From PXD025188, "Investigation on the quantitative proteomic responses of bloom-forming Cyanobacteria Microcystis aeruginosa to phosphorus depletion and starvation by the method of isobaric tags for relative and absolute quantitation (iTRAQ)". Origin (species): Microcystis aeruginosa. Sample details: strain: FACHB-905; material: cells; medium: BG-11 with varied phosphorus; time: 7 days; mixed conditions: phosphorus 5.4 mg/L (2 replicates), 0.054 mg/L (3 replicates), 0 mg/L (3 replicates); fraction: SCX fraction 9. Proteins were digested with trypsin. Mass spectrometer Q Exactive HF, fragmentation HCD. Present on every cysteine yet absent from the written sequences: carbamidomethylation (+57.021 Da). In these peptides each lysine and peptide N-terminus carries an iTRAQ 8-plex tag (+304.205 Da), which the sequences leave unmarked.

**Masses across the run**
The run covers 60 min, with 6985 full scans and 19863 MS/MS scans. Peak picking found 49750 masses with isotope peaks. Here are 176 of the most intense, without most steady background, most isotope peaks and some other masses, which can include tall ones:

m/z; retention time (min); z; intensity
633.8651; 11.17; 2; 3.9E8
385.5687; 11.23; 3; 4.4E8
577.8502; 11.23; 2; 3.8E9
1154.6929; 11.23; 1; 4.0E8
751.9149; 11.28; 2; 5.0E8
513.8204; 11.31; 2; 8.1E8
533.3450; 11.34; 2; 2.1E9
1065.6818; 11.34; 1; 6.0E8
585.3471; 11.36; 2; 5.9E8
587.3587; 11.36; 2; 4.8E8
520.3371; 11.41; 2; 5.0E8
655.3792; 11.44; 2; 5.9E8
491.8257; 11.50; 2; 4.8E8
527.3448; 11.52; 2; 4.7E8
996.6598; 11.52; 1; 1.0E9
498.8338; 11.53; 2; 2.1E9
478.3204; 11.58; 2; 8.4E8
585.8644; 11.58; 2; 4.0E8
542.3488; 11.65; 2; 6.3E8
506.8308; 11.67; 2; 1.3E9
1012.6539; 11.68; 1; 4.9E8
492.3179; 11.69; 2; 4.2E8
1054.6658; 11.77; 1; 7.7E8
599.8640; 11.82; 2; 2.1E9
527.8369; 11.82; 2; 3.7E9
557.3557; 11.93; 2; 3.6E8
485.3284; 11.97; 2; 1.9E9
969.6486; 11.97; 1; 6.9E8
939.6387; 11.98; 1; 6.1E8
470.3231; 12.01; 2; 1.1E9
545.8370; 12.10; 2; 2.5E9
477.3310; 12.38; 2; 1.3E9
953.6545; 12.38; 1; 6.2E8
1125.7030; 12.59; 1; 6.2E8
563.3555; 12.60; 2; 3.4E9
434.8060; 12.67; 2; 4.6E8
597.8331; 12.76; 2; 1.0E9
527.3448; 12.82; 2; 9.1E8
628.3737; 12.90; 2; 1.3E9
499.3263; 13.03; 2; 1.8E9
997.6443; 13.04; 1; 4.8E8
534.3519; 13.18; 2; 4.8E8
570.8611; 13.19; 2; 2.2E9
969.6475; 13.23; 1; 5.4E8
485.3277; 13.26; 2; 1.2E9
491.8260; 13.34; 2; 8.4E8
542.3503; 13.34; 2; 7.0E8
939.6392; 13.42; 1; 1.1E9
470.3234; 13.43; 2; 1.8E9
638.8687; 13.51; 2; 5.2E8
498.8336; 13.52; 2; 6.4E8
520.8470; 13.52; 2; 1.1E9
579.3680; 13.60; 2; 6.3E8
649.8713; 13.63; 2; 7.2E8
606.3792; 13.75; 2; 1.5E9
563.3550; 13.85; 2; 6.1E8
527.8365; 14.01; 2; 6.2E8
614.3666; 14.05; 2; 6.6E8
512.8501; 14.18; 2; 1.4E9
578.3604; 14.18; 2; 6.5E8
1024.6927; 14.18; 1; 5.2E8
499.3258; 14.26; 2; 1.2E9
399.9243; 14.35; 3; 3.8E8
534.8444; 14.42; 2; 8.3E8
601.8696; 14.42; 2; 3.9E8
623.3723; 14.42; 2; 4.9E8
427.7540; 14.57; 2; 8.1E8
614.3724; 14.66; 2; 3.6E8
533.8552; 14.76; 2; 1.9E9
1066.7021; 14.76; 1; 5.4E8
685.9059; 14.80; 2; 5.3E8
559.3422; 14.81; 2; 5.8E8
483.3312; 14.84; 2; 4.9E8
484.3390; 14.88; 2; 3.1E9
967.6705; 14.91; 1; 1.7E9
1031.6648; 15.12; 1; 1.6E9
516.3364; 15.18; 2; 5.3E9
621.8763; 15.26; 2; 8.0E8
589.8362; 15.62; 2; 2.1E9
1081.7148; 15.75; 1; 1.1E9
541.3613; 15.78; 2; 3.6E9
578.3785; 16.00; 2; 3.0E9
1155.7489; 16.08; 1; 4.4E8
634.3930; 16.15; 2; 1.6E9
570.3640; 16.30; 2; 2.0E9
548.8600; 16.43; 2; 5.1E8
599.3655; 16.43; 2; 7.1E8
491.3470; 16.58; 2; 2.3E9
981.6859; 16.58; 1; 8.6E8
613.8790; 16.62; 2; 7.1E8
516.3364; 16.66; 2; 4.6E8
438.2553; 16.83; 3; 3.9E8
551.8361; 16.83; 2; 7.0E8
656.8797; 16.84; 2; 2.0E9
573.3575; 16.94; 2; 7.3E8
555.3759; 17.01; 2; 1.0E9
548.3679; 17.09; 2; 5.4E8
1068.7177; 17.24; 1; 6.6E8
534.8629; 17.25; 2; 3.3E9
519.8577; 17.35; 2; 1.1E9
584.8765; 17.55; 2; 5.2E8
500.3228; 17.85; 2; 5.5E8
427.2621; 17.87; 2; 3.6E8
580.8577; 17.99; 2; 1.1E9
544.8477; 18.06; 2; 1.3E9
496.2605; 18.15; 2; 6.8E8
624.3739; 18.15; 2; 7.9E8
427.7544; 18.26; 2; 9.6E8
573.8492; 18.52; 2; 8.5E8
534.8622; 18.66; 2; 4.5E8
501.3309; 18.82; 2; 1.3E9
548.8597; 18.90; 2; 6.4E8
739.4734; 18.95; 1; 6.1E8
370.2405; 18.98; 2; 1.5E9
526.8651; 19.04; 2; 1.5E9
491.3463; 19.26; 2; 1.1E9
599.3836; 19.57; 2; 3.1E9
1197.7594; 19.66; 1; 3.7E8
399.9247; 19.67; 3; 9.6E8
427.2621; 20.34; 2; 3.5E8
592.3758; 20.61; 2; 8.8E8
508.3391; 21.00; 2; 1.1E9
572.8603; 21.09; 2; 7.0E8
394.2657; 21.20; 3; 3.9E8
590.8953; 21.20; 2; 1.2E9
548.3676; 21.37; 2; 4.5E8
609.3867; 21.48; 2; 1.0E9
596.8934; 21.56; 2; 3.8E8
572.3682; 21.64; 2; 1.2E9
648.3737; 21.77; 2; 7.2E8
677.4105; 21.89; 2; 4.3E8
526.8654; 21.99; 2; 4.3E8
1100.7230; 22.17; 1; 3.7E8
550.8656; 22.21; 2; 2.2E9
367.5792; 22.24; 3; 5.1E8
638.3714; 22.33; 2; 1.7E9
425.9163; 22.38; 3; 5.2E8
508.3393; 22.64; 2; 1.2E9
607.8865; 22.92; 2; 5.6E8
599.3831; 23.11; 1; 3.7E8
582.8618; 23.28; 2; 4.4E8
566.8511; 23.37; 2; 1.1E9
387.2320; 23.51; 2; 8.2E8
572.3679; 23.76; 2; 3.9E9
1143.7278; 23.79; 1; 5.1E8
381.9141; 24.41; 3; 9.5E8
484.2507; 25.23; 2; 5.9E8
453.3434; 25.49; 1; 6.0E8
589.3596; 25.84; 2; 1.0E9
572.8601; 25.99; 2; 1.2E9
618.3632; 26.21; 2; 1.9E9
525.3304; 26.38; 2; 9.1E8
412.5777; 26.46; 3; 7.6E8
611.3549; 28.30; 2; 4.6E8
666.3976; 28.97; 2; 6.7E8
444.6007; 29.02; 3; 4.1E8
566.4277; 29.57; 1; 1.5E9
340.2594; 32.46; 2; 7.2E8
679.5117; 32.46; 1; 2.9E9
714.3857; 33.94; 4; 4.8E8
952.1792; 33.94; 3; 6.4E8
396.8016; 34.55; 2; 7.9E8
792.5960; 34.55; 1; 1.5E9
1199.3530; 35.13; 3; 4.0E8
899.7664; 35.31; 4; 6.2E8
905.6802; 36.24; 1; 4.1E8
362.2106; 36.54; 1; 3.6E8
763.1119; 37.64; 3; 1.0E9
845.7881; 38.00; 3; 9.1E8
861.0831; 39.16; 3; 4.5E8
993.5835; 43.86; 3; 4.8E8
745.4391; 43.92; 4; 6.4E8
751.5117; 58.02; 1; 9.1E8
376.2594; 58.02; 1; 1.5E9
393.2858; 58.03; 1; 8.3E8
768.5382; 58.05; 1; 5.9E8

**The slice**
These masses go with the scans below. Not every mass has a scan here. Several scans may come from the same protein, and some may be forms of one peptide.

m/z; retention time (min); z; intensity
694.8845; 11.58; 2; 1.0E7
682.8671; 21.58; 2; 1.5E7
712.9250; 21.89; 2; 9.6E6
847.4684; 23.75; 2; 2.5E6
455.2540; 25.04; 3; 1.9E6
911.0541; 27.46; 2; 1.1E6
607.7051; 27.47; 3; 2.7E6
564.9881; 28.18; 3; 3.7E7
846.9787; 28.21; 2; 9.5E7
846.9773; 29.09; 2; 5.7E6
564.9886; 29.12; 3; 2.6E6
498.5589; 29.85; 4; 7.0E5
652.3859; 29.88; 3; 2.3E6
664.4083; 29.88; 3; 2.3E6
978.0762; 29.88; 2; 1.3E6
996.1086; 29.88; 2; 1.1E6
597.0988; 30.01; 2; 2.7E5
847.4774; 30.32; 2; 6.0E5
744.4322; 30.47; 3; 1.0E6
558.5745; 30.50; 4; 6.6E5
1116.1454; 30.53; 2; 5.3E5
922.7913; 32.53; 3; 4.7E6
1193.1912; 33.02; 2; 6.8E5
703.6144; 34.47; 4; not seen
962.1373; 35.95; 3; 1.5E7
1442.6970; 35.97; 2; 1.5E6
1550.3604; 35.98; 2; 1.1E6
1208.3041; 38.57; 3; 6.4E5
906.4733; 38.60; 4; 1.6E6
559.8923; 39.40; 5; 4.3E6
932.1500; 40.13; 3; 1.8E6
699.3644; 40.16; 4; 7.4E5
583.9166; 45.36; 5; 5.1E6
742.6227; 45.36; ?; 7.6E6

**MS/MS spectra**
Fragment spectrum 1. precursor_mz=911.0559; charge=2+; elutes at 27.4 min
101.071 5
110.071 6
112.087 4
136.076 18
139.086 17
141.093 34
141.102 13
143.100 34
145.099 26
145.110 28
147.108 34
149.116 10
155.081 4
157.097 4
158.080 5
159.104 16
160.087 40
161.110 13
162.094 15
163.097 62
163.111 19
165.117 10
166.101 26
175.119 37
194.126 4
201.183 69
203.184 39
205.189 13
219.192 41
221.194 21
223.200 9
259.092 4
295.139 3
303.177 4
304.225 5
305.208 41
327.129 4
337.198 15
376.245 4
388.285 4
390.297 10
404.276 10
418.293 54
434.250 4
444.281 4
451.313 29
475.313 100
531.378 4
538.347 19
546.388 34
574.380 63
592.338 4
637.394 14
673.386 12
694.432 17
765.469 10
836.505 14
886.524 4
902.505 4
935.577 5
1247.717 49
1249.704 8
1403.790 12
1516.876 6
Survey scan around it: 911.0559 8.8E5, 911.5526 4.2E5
Assignments:
305.21  tag ion
390.30  a1+
418.29  b1+
451.31  y1+
475.31  b2+
538.35  y2+
546.39  a3+
574.38  b3+
694.43  y4+
765.47  y5+
836.51  y6+
886.52  b7+
935.58  y7+
1247.72  y11+
1403.79  y13+
Top hit: LGVPGASVAAGVSK
Reliability: high

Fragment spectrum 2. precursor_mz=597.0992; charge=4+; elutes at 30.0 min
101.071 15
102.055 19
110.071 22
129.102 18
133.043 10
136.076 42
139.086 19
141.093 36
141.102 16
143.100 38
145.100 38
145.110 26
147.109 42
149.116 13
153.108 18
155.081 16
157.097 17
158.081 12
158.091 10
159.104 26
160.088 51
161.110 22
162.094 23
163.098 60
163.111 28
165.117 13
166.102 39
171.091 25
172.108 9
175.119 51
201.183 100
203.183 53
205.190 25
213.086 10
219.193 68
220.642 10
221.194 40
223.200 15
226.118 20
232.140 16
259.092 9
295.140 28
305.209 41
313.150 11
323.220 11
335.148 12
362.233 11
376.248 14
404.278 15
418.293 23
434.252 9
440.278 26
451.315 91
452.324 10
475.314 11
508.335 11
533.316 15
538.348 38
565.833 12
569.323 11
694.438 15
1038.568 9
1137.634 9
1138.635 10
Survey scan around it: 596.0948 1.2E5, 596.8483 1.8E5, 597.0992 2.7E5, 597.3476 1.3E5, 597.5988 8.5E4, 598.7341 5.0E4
Assignments:
102.06  imm. E
136.08  imm. Y
305.21  tag ion
434.25  b1+
451.32  y1+
538.35  y2+
694.44  y4+
1038.57  b7+
1137.63  b8+
1138.64  b8+ isotope
Top hit: ETYVALGVPGASVAAGVSK isolated at M+1
Reliability: medium

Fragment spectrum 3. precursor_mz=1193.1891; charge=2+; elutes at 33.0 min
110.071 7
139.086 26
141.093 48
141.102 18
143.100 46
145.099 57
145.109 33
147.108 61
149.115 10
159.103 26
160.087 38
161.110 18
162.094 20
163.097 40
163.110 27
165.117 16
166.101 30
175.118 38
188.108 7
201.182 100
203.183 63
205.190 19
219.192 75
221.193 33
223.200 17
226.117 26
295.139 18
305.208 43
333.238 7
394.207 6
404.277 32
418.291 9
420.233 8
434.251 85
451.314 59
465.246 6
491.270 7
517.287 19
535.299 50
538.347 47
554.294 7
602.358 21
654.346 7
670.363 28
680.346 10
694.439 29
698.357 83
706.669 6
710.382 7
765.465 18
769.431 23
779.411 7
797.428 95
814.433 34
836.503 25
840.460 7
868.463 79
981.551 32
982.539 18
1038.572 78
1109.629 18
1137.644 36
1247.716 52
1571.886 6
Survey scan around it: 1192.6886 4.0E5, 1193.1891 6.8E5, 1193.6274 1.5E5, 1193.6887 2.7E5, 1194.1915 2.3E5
Assignments:
226.12  internal PGA
305.21  tag ion
434.25  b1+
451.31  y1+
517.29  b2-H2O+
535.30  b2+
538.35  y2+
670.36  a3+
680.35  b3-H2O+
694.44  y4+
698.36  b3+
765.47  y5+
769.43  a4+
779.41  b4-H2O+
797.43  b4+
836.50  y6+
868.46  b5+
981.55  b6+
1038.57  b7+
1137.64  b8+
1247.72  y11+
Top hit: ETYVALGVPGASVAAGVSK isolated at M+1
Reliability: high

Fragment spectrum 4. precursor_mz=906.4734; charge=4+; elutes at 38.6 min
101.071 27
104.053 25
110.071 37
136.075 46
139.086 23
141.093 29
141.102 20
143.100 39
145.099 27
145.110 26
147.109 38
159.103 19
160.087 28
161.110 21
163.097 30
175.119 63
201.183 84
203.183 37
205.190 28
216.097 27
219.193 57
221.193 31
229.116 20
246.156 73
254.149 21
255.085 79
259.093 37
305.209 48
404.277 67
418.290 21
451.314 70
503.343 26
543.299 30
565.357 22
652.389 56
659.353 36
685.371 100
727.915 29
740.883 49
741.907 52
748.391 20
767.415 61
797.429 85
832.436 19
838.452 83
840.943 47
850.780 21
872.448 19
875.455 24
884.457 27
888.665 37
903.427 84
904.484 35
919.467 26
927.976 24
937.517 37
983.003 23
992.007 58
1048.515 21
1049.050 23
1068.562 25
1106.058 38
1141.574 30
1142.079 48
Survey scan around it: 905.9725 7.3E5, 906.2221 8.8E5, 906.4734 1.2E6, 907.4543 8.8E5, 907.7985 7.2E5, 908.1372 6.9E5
Assignments:
101.07  imm. Q
104.05  imm. M
136.08  imm. Y
305.21  tag ion
404.28  b1+
451.31  y1+
503.34  b2+
565.36  y2+
652.39  y3+
659.35  b10++
740.88  b11++
767.42  y4+
797.43  b12++
832.44  b13-NH3++
838.45  y5+
840.94  b13++
875.46  b14-H2O++
884.46  b14++
919.47  b15-NH3++
927.98  b15++
937.52  y6+
983.00  b16-H2O++
992.01  b16++
1068.56  y7+
1106.06  b18++
1141.57  b19++
1142.08  b19++ isotope
Top hit: VVSQADARGEYLSSSQLDALSAMVADSNK isolated at M+2
Reliability: high

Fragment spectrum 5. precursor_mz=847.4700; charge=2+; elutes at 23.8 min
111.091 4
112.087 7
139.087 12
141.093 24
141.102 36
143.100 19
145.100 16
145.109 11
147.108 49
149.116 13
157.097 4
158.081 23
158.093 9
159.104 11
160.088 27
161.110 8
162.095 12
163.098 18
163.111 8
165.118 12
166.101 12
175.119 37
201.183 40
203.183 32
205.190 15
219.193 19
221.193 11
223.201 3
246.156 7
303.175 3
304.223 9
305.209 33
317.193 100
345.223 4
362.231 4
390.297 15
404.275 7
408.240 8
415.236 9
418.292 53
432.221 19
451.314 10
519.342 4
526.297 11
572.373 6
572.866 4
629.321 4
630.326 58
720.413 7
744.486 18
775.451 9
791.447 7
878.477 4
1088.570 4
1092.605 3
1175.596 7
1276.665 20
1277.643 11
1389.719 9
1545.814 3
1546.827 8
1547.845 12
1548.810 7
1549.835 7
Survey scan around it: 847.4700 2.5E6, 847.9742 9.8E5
Assignments:
112.09  imm. R-NH3
158.09  y1-NH3+
175.12  y1+
246.16  y2+
305.21  tag ion
317.19  y3+
390.30  a1+
418.29  b1+
432.22  y4+
519.34  b2+
630.33  y13-NH3++
720.41  b4+
791.45  b5+
878.48  b6+
1088.57  y11+
1092.61  b8+
1175.60  y12+
1276.67  y13+
Top hit: ITSNASTIVAN(deam)AAR
Reliability: high

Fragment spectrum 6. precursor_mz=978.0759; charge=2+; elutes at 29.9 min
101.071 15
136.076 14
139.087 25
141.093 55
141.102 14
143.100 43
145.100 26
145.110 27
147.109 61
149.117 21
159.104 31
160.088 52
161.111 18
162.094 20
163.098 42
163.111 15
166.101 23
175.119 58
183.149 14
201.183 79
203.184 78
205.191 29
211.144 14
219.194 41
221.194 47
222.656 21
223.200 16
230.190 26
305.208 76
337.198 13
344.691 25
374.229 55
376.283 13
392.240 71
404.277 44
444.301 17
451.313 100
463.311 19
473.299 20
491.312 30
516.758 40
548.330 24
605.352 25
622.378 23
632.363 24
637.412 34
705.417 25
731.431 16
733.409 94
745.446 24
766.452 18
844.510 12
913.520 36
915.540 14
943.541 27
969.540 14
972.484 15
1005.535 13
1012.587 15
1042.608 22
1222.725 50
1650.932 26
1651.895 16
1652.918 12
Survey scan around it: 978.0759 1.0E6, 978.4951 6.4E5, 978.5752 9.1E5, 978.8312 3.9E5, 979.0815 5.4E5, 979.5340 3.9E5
Assignments:
101.07  imm. Q
305.21  tag ion
392.24  b1+
451.31  y1+
463.31  a2+
473.30  b2-H2O+
491.31  b2+
548.33  b3+
605.35  b4+
637.41  y3+
705.42  a5+
733.41  b5+
766.45  y4+
913.52  y5+
943.54  b7+
1012.59  y6+
1042.61  b8+
1222.73  y8+
Top hit: SVGGQPIVFESVK
Reliability: high

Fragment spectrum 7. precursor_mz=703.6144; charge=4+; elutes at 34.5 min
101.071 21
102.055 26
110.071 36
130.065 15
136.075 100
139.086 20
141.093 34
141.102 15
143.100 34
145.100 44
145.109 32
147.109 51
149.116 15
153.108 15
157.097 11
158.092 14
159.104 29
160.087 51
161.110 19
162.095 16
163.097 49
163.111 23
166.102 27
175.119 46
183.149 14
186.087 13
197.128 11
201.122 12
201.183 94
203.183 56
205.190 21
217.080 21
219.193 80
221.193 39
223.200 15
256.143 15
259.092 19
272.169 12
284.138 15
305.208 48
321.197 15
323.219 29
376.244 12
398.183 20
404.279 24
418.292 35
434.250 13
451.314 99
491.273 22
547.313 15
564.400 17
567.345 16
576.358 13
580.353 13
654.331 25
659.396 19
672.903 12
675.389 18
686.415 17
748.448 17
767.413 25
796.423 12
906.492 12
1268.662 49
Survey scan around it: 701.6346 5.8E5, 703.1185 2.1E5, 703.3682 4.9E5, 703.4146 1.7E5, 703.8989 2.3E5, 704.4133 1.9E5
Assignments: none made
Top hit: unidentified

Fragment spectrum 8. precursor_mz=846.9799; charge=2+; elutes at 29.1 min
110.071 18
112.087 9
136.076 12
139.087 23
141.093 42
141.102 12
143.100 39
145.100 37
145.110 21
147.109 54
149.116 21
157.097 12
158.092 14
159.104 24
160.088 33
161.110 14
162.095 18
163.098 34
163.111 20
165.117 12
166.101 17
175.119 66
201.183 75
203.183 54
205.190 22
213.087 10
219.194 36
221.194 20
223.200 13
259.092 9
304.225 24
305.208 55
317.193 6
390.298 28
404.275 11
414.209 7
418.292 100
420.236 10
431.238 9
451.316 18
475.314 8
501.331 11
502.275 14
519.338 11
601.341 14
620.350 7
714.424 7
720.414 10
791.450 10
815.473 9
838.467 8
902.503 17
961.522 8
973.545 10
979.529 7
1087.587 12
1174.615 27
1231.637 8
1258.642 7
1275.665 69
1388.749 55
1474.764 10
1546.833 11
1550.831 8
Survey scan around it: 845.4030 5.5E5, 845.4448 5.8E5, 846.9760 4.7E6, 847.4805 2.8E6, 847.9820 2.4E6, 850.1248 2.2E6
Compared with scan 5, this peptide measures about 0.98 Da lighter. The peaks in common include that scan's b1+, b2+, b4+, b5+, y1+ and y3+. Shifted by that mass: that scan's y4+ to 431.24, y11+ to 1087.59, y12+ to 1174.62, y13+ to 1275.67.
Assignments:
112.09  imm. R-NH3
158.09  y1-NH3+
175.12  y1+
317.19  y3+
390.30  a1+
414.21  y4-NH3+
418.29  b1+
431.24  y4+
501.33  b2-H2O+
502.28  y5+
519.34  b2+
601.34  y6+
714.42  y7+
720.41  b4+
791.45  b5+
815.47  y8+
838.47  precursor-NH3++
902.50  y9+
961.52  b7-H2O+
973.55  y10+
979.53  b7+
1087.59  y11+
1174.62  y12+
1258.64  y13-NH3+
1275.67  y13+
Top hit: ITSNASTIVANAAR
Reliability: high

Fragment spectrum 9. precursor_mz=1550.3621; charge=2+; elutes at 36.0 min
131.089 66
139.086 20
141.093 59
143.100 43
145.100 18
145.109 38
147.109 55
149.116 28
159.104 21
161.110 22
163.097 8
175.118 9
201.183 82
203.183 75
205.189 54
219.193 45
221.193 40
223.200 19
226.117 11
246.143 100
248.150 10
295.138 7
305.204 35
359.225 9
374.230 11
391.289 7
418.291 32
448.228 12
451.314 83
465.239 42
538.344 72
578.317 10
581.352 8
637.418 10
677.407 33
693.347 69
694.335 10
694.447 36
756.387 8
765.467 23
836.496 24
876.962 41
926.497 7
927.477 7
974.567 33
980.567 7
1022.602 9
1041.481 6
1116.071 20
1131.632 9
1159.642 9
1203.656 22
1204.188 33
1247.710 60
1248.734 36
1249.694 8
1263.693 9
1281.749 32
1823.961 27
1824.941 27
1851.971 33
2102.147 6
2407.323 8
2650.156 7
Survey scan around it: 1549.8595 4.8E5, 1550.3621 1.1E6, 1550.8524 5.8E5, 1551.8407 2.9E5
Assignments:
226.12  internal PGA
451.31  y1+
465.24  b1+
538.34  y2+
578.32  b2+
637.42  y3+
677.41  y4-NH3+
693.35  b3+
765.47  y5+
836.50  y6+
876.96  b13++
926.50  b14++
1022.60  y8+
1247.71  y11+
1851.97  b14+
Top hit: CLN(deam)GLRETYVALGVPGASVAAGVSK isolated at M+1
Reliability: fairly high

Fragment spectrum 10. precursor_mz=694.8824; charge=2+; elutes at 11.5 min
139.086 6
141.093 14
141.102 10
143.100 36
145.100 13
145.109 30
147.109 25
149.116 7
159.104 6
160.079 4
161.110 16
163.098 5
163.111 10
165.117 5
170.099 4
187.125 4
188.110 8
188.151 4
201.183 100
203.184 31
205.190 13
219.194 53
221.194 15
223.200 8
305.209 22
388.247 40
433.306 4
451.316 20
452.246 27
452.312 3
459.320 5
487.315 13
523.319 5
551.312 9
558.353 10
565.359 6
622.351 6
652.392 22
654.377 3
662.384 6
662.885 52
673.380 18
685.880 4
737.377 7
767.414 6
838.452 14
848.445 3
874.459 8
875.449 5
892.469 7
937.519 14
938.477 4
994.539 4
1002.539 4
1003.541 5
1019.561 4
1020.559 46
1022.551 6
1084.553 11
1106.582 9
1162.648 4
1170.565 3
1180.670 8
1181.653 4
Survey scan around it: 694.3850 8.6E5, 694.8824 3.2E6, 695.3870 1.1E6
Assignments:
305.21  tag ion
433.31  y1-H2O+
451.32  y1+
452.25  b1+
487.32  b2-CH4SO+
523.32  a2+
551.31  b2+
558.35  b3-CH4SO+
565.36  y2+
622.35  b3+
652.39  y3+
662.89  precursor-CH4SO++
673.38  b4-CH4SO+
685.88  precursor-H2O++
737.38  b4+
767.41  y4+
838.45  y5+
937.52  y6+
Top hit: M(ox)VADSNK
Reliability: high

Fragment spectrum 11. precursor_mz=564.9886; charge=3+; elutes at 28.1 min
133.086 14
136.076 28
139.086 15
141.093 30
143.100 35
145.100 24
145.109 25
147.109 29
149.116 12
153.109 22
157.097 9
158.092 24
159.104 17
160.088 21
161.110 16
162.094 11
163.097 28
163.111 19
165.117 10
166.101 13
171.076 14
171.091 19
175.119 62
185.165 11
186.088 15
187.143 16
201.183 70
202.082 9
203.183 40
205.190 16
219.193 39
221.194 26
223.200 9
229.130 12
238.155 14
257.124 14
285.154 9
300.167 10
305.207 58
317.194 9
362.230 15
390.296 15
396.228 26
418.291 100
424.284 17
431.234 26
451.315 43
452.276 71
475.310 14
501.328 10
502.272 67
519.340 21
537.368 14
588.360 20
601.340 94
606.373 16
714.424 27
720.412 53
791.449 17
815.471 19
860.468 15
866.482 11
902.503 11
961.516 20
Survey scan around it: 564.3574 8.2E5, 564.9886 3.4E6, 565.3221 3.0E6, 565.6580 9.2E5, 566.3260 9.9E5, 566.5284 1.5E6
Same neutral mass as scan 8, at another charge. The peaks in common include that scan's y1+, y3+, y4+, y5+, y6+, y7+, y8+ and y9+.
Assignments:
158.09  y1-NH3+
175.12  y1+
186.09  internal NA
202.08  internal SN
229.13  y2-NH3+
257.12  internal ANA
285.15  internal VAN
300.17  y3-NH3+
317.19  y3+
390.30  a1+
418.29  b1+
431.23  y4+
501.33  b2-H2O+
502.27  y5+
519.34  b2+
588.36  b3-H2O+
601.34  y6+
606.37  b3+
714.42  y7+
720.41  b4+
791.45  b5+
815.47  y8+
860.47  b6-H2O+
902.50  y9+
961.52  b7-H2O+
Top hit: ITSNASTIVANAAR
Reliability: high

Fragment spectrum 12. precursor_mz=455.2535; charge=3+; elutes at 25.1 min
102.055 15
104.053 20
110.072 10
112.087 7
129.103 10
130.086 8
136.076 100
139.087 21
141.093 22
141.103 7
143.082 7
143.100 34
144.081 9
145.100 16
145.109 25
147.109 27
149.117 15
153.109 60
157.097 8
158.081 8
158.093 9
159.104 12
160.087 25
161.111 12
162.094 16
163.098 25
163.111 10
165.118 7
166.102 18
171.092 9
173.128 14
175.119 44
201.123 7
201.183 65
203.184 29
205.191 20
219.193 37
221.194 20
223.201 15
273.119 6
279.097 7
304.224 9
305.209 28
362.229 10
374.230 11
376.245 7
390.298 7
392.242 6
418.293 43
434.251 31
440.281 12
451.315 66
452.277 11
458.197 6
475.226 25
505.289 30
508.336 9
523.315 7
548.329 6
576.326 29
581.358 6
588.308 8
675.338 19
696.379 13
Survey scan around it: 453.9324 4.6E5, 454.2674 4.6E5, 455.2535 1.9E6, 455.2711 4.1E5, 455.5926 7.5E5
Assignments:
102.06  imm. E
112.09  imm. R-NH3
158.09  y1-NH3+
175.12  y1+
273.12  y2-NH3+
305.21  tag ion
434.25  b1+
458.20  y4-NH3+
475.23  y4+
505.29  b2+
548.33  a3+
576.33  b3+
588.31  y5+
675.34  y6+
Top hit: EAALSIANDR
Reliability: high

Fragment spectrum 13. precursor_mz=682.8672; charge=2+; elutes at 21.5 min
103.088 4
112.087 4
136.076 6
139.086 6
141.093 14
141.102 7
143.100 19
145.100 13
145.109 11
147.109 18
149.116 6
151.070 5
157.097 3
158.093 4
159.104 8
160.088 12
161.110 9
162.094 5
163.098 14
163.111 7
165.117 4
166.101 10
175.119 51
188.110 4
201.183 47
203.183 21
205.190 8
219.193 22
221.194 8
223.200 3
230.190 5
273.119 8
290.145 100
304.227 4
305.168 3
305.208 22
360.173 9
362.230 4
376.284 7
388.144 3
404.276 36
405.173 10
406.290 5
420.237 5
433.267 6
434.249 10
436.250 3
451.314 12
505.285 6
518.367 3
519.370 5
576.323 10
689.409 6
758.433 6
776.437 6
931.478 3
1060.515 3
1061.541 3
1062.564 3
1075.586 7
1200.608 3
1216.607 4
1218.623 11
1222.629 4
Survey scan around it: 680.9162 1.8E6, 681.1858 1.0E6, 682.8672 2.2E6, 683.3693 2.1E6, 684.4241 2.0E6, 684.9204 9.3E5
Against scan 12, the neutral mass is about 0.98 Da heavier. Shared peaks include that scan's b1+, b2+, b3+ and y1+.
Assignments:
112.09  imm. R-NH3
158.09  y1-NH3+
175.12  y1+
273.12  y2-NH3+
290.15  y2+
388.14  y3-NH3+
405.17  y3+
434.25  b1+
505.29  b2+
576.32  b3+
689.41  b4+
758.43  b5-H2O+
776.44  b5+
931.48  y9+
1075.59  b8+
Top hit: EAALSIAN(deam)DR
Reliability: high

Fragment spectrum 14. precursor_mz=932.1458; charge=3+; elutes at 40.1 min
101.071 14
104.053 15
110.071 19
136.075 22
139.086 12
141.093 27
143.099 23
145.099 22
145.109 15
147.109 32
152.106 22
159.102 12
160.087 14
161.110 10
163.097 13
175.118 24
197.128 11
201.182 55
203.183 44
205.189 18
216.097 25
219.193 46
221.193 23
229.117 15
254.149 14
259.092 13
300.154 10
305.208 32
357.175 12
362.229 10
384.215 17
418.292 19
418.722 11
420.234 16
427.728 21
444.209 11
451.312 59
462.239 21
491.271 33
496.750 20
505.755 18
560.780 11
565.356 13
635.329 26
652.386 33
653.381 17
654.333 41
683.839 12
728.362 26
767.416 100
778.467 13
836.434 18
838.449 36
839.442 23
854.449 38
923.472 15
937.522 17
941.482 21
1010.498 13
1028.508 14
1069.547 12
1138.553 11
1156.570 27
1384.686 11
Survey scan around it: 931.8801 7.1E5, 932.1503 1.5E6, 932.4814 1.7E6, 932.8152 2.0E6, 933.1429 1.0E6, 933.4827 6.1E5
Relative to scan 10, the neutral mass is about 1405.67 Da heavier. Recurring here: scan 10's y1+, y2+, y3+, y5+ and y6+.
Assignments:
101.07  imm. Q
104.05  imm. M
136.08  imm. Y
300.15  internal LDA
305.21  tag ion
357.18  internal QLD
362.23  b1+
384.22  y4++
451.31  y1+
491.27  b2+
565.36  y2+
652.39  y3+
654.33  b3+
767.42  b4+
836.43  b5-H2O+
838.45  y5+
854.45  b5+
923.47  b6-H2O+
937.52  y6+
941.48  b6+
1010.50  b7-H2O+
1028.51  b7+
1138.55  b8-H2O+
1156.57  b8+
1384.69  b10+
Top hit: GEYLSSSQLDALSAMVADSNK
Reliability: high

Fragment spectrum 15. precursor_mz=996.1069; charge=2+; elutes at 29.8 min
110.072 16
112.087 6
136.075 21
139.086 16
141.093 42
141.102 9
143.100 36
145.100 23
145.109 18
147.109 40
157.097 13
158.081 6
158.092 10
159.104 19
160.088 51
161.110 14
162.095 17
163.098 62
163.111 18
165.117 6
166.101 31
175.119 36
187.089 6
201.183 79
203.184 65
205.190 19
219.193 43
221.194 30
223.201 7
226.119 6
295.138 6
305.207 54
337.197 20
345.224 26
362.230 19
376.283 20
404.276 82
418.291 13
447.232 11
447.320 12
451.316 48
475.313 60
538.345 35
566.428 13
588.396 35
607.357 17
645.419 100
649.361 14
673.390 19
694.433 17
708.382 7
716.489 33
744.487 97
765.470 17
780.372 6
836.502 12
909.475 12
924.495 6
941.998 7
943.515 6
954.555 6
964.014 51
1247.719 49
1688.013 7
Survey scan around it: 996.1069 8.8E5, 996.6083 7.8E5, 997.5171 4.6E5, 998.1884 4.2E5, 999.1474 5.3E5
Relative to scan 1, this peptide measures about 170.10 Da heavier. The peaks in common include scan 1's y1+, y2+, y4+, y5+, y6+ and y11+. Shifted by that mass: that scan's b1+ to 588.40 (b3+ here), b2+ to 645.42 (b4+ here), b3+ to 744.49 (b5+ here).
Assignments:
226.12  internal PGA
305.21  tag ion
376.28  a1+
404.28  b1+
447.32  a2+
451.32  y1+
475.31  b2+
538.35  y2+
588.40  b3+
645.42  b4+
694.43  y4+
716.49  a5+
744.49  b5+
765.47  y5+
836.50  y6+
1247.72  y11+
Top hit: VALGVPGASVAAGVSK
Reliability: high

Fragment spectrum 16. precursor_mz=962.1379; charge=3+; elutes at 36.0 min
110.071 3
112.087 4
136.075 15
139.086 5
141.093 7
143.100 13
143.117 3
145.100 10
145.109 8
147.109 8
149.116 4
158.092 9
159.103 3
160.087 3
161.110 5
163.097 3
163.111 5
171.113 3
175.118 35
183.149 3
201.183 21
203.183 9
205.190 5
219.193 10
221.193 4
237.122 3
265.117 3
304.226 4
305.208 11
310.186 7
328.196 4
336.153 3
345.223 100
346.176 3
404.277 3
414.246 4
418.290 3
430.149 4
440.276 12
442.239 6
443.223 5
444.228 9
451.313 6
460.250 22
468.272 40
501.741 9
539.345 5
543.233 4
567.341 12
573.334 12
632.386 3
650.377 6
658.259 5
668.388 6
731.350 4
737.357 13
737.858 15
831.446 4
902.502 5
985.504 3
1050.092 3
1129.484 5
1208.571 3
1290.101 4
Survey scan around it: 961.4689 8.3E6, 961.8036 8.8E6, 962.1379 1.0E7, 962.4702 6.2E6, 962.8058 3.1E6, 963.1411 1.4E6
Assignments:
112.09  imm. R-NH3
136.08  imm. Y
143.12  internal GL-CO
158.09  y1-NH3+
171.11  internal GL
175.12  y1+
237.12  internal TY-CO
265.12  internal TY
328.20  y3-NH3+
336.15  internal TYA
345.22  y3+
440.28  a1+
442.24  y4-H2O+
443.22  y4-NH3+
460.25  y4+
468.27  b1+
539.35  a2+
567.34  b2+
573.33  y5+
650.38  b3-H2O+
668.39  b3+
831.45  b4+
902.50  b5+
1290.10  b21-H2O++
Top hit: YVTYATFSGDGSVLDDRCLN(deam)GLR
Reliability: medium

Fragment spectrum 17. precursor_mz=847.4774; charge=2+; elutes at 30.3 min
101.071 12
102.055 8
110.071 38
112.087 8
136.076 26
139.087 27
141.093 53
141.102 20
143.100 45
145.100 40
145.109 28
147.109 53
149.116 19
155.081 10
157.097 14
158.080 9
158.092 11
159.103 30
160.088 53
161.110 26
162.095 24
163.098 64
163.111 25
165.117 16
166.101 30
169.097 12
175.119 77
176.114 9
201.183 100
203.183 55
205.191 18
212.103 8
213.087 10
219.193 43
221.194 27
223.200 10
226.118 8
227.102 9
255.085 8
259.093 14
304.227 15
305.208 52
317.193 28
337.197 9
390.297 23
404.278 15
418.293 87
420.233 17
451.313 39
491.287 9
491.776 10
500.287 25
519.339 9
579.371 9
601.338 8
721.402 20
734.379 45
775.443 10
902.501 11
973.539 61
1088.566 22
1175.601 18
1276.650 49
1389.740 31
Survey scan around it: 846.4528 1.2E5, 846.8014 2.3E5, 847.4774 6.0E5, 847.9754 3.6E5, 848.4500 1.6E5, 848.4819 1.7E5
The same precursor as scan 5, but 7 min later. A modification may sit on another residue here, which would move the fragments between the two sites. Recurring here: scan 5's b1+, b2+, y1+, y3+, y11+, y12+ and y13+.
Assignments:
112.09  imm. R-NH3
158.09  y1-NH3+
175.12  y1+
317.19  y3+
390.30  a1+
418.29  b1+
519.34  b2+
601.34  y6+
721.40  b4+
902.50  y9+
973.54  y10+
1088.57  y11+
1175.60  y12+
1276.65  y13+
Top hit: ITSN(deam)ASTIVANAAR
Reliability: high

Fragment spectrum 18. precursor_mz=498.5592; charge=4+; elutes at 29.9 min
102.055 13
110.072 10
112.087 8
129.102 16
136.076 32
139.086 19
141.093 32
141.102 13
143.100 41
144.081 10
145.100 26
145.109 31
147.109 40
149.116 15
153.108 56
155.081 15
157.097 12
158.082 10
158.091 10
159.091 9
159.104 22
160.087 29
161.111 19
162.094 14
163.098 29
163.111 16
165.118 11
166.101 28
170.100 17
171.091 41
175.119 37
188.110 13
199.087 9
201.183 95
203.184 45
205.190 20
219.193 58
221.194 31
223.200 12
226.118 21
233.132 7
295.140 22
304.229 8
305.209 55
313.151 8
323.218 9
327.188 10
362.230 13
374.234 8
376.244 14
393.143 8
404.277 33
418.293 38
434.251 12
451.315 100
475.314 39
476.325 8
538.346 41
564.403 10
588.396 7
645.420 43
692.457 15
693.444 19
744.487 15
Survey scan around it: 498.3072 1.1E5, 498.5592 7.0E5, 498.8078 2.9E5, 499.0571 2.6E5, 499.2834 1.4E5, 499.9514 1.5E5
Same neutral mass as scan 15, in a different charge state and at about the same time. Recurring here: scan 15's b1+, b2+, b3+, b4+, b5+, y1+ and y2+.
Assignments:
305.21  tag ion
374.23  y5-H2O++
404.28  b1+
451.32  y1+
475.31  b2+
538.35  y2+
588.40  b3+
645.42  b4+
744.49  b5+
Top hit: VALGVPGASVAAGVSK
Reliability: fairly high

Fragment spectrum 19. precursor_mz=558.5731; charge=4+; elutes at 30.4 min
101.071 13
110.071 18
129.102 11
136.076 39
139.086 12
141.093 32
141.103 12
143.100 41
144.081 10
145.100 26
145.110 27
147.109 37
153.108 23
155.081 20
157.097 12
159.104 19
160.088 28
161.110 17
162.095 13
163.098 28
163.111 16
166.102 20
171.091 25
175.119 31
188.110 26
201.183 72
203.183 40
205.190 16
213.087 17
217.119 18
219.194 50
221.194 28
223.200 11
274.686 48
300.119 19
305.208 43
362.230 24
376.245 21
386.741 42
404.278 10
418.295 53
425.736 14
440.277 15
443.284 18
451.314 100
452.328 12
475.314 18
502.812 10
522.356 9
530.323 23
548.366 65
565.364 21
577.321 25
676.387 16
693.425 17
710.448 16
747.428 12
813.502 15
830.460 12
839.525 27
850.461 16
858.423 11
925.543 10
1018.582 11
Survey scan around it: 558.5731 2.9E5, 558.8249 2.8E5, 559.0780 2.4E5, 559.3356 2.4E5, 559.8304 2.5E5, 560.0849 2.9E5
Assignments:
274.69  y2++
305.21  tag ion
376.25  b1+
451.31  y1+
548.37  y2+
577.32  b4+
676.39  b5+
747.43  b6+
830.46  b7-H2O+
1018.58  b9+
Top hit: AGSGVATLGLPDSPGVPK
Reliability: fairly high

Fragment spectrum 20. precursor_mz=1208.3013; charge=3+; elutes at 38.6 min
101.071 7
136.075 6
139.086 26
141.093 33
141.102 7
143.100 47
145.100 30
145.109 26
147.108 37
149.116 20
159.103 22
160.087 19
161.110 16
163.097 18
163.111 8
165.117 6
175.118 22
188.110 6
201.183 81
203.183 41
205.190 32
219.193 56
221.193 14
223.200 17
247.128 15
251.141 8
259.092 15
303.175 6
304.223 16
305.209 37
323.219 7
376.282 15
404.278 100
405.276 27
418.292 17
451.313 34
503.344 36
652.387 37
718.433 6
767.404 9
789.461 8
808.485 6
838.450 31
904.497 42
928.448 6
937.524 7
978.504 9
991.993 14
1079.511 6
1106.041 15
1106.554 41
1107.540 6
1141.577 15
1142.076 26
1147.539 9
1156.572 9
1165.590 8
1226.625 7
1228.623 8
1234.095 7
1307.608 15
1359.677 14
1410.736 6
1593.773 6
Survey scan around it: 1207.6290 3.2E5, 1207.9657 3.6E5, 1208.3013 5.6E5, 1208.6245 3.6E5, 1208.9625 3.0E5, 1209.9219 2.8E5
Assignments:
101.07  imm. Q
136.08  imm. Y
305.21  tag ion
376.28  a1+
404.28  b1+
451.31  y1+
503.34  b2+
652.39  y3+
718.43  b4+
838.45  y5+
904.50  b6+
937.52  y6+
991.99  b16++
1141.58  b19++
1142.08  b19++ isotope
1226.63  y9+
1410.74  y11+
Top hit: VVSQADARGEYLSSSQLDALSAMVADSNK isolated at M+2
Reliability: fairly high

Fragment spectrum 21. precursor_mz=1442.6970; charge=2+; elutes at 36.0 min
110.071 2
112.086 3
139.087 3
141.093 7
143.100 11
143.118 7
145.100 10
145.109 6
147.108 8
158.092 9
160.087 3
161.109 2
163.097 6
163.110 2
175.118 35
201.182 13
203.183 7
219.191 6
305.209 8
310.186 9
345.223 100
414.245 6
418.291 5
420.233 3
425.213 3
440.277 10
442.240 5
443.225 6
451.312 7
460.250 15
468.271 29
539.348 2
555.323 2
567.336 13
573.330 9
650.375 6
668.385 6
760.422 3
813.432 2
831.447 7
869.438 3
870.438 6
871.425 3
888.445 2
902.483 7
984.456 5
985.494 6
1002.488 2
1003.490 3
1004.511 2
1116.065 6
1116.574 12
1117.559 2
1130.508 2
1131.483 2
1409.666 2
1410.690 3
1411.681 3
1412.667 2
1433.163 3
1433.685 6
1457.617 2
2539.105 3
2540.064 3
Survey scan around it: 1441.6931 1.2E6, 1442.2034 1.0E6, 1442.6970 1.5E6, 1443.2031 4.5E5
Assignments:
112.09  imm. R-NH3
158.09  y1-NH3+
175.12  y1+
305.21  tag ion
345.22  y3+
440.28  a1+
442.24  y4-H2O+
443.23  y4-NH3+
460.25  y4+
468.27  b1+
539.35  a2+
567.34  b2+
573.33  y5+
650.38  b3-H2O+
668.39  b3+
813.43  b4-H2O+
831.45  b4+
902.48  b5+
1004.51  y8+
1409.67  b10+
1433.69  precursor-H2O++
Top hit: YVTYATFSGDGSVLDDRCLN(deam)GLR
Reliability: high

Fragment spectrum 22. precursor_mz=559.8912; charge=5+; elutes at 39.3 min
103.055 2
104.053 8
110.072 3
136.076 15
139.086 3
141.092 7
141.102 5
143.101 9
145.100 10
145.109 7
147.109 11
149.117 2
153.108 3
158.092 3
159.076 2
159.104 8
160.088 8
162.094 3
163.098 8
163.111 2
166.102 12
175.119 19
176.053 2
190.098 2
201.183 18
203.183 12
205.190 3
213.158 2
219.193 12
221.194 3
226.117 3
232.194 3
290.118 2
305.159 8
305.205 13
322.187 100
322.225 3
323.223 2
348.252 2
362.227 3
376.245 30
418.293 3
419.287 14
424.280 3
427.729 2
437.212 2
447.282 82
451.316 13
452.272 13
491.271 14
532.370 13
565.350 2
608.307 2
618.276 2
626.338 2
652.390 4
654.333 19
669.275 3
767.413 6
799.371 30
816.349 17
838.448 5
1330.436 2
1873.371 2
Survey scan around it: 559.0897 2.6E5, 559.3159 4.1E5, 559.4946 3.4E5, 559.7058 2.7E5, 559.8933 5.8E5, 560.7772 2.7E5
Assignments:
104.05  imm. M
136.08  imm. Y
362.23  b1+
451.32  y1+
491.27  b2+
565.35  y2+
626.34  a3+
652.39  y3+
654.33  b3+
767.41  b4+
838.45  y5+
Top hit: GEYLSSSQLDALSAMVADSNK isolated at M+1
Reliability: medium
Alternatives: GEYLSSSQ(deam)LDALSAMVADSNK (very low)

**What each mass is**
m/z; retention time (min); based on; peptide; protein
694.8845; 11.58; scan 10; M(ox)VADSNK; cpcB1
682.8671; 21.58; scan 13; EAALSIAN(deam)DR; cpcB1
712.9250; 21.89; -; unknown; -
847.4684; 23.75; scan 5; ITSNASTIVAN(deam)AAR; cpcB1
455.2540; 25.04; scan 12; EAALSIANDR; cpcB1
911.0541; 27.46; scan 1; LGVPGASVAAGVSK; cpcB1
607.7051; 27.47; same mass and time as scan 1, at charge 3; LGVPGASVAAGVSK; cpcB1
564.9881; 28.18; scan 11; ITSNASTIVANAAR; cpcB1
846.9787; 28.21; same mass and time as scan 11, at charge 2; ITSNASTIVANAAR; cpcB1
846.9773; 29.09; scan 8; ITSNASTIVANAAR; cpcB1
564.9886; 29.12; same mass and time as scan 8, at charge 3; ITSNASTIVANAAR; cpcB1
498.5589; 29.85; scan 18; VALGVPGASVAAGVSK; cpcB1
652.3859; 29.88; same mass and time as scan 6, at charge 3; SVGGQPIVFESVK; hemL
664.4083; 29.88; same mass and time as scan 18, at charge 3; VALGVPGASVAAGVSK; cpcB1
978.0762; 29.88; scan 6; SVGGQPIVFESVK; hemL
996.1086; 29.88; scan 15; VALGVPGASVAAGVSK; cpcB1
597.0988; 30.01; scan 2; ETYVALGVPGASVAAGVSK isolated at M+1 (uncertain); cpcB1, if the peptide is right
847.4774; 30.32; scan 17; ITSN(deam)ASTIVANAAR; cpcB1
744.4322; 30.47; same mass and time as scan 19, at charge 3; AGSGVATLGLPDSPGVPK; hemL
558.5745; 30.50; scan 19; AGSGVATLGLPDSPGVPK; hemL
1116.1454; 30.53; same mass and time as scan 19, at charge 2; AGSGVATLGLPDSPGVPK; hemL
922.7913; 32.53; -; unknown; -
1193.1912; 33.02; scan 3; ETYVALGVPGASVAAGVSK isolated at M+1; cpcB1
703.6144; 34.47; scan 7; unknown; -
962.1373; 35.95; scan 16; YVTYATFSGDGSVLDDRCLN(deam)GLR (uncertain); cpcB1, if the peptide is right
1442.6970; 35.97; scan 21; YVTYATFSGDGSVLDDRCLN(deam)GLR; cpcB1
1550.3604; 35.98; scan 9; CLN(deam)GLRETYVALGVPGASVAAGVSK isolated at M+1; cpcB1
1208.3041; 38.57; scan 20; VVSQADARGEYLSSSQLDALSAMVADSNK isolated at M+2; cpcB1
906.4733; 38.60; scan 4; VVSQADARGEYLSSSQLDALSAMVADSNK isolated at M+2; cpcB1
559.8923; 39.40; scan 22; GEYLSSSQLDALSAMVADSNK isolated at M+1 (uncertain); cpcB1
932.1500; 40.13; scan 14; GEYLSSSQLDALSAMVADSNK; cpcB1
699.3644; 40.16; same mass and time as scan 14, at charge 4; GEYLSSSQLDALSAMVADSNK; cpcB1
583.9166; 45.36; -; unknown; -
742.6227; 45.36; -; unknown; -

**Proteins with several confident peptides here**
- Scans 1, 3, 4, 5, 8, 9, 10, 11, 12, 13, 14, 15, 17, 18, 20, 21 and 22: 10 peptides of Phycocyanin beta subunit (cpcB1, B0JHB5). These scans cover residues 8-36, 44-57, 92-133 and 136-145 of its 172 residues. Scans 2 and 16 may belong here too.
- Scans 6 and 19: 2 peptides of Glutamate-1-semialdehyde 2,1-aminomutase (hemL, B0JPW6). These scans cover residues 36-48 and 161-178 of its 433 residues.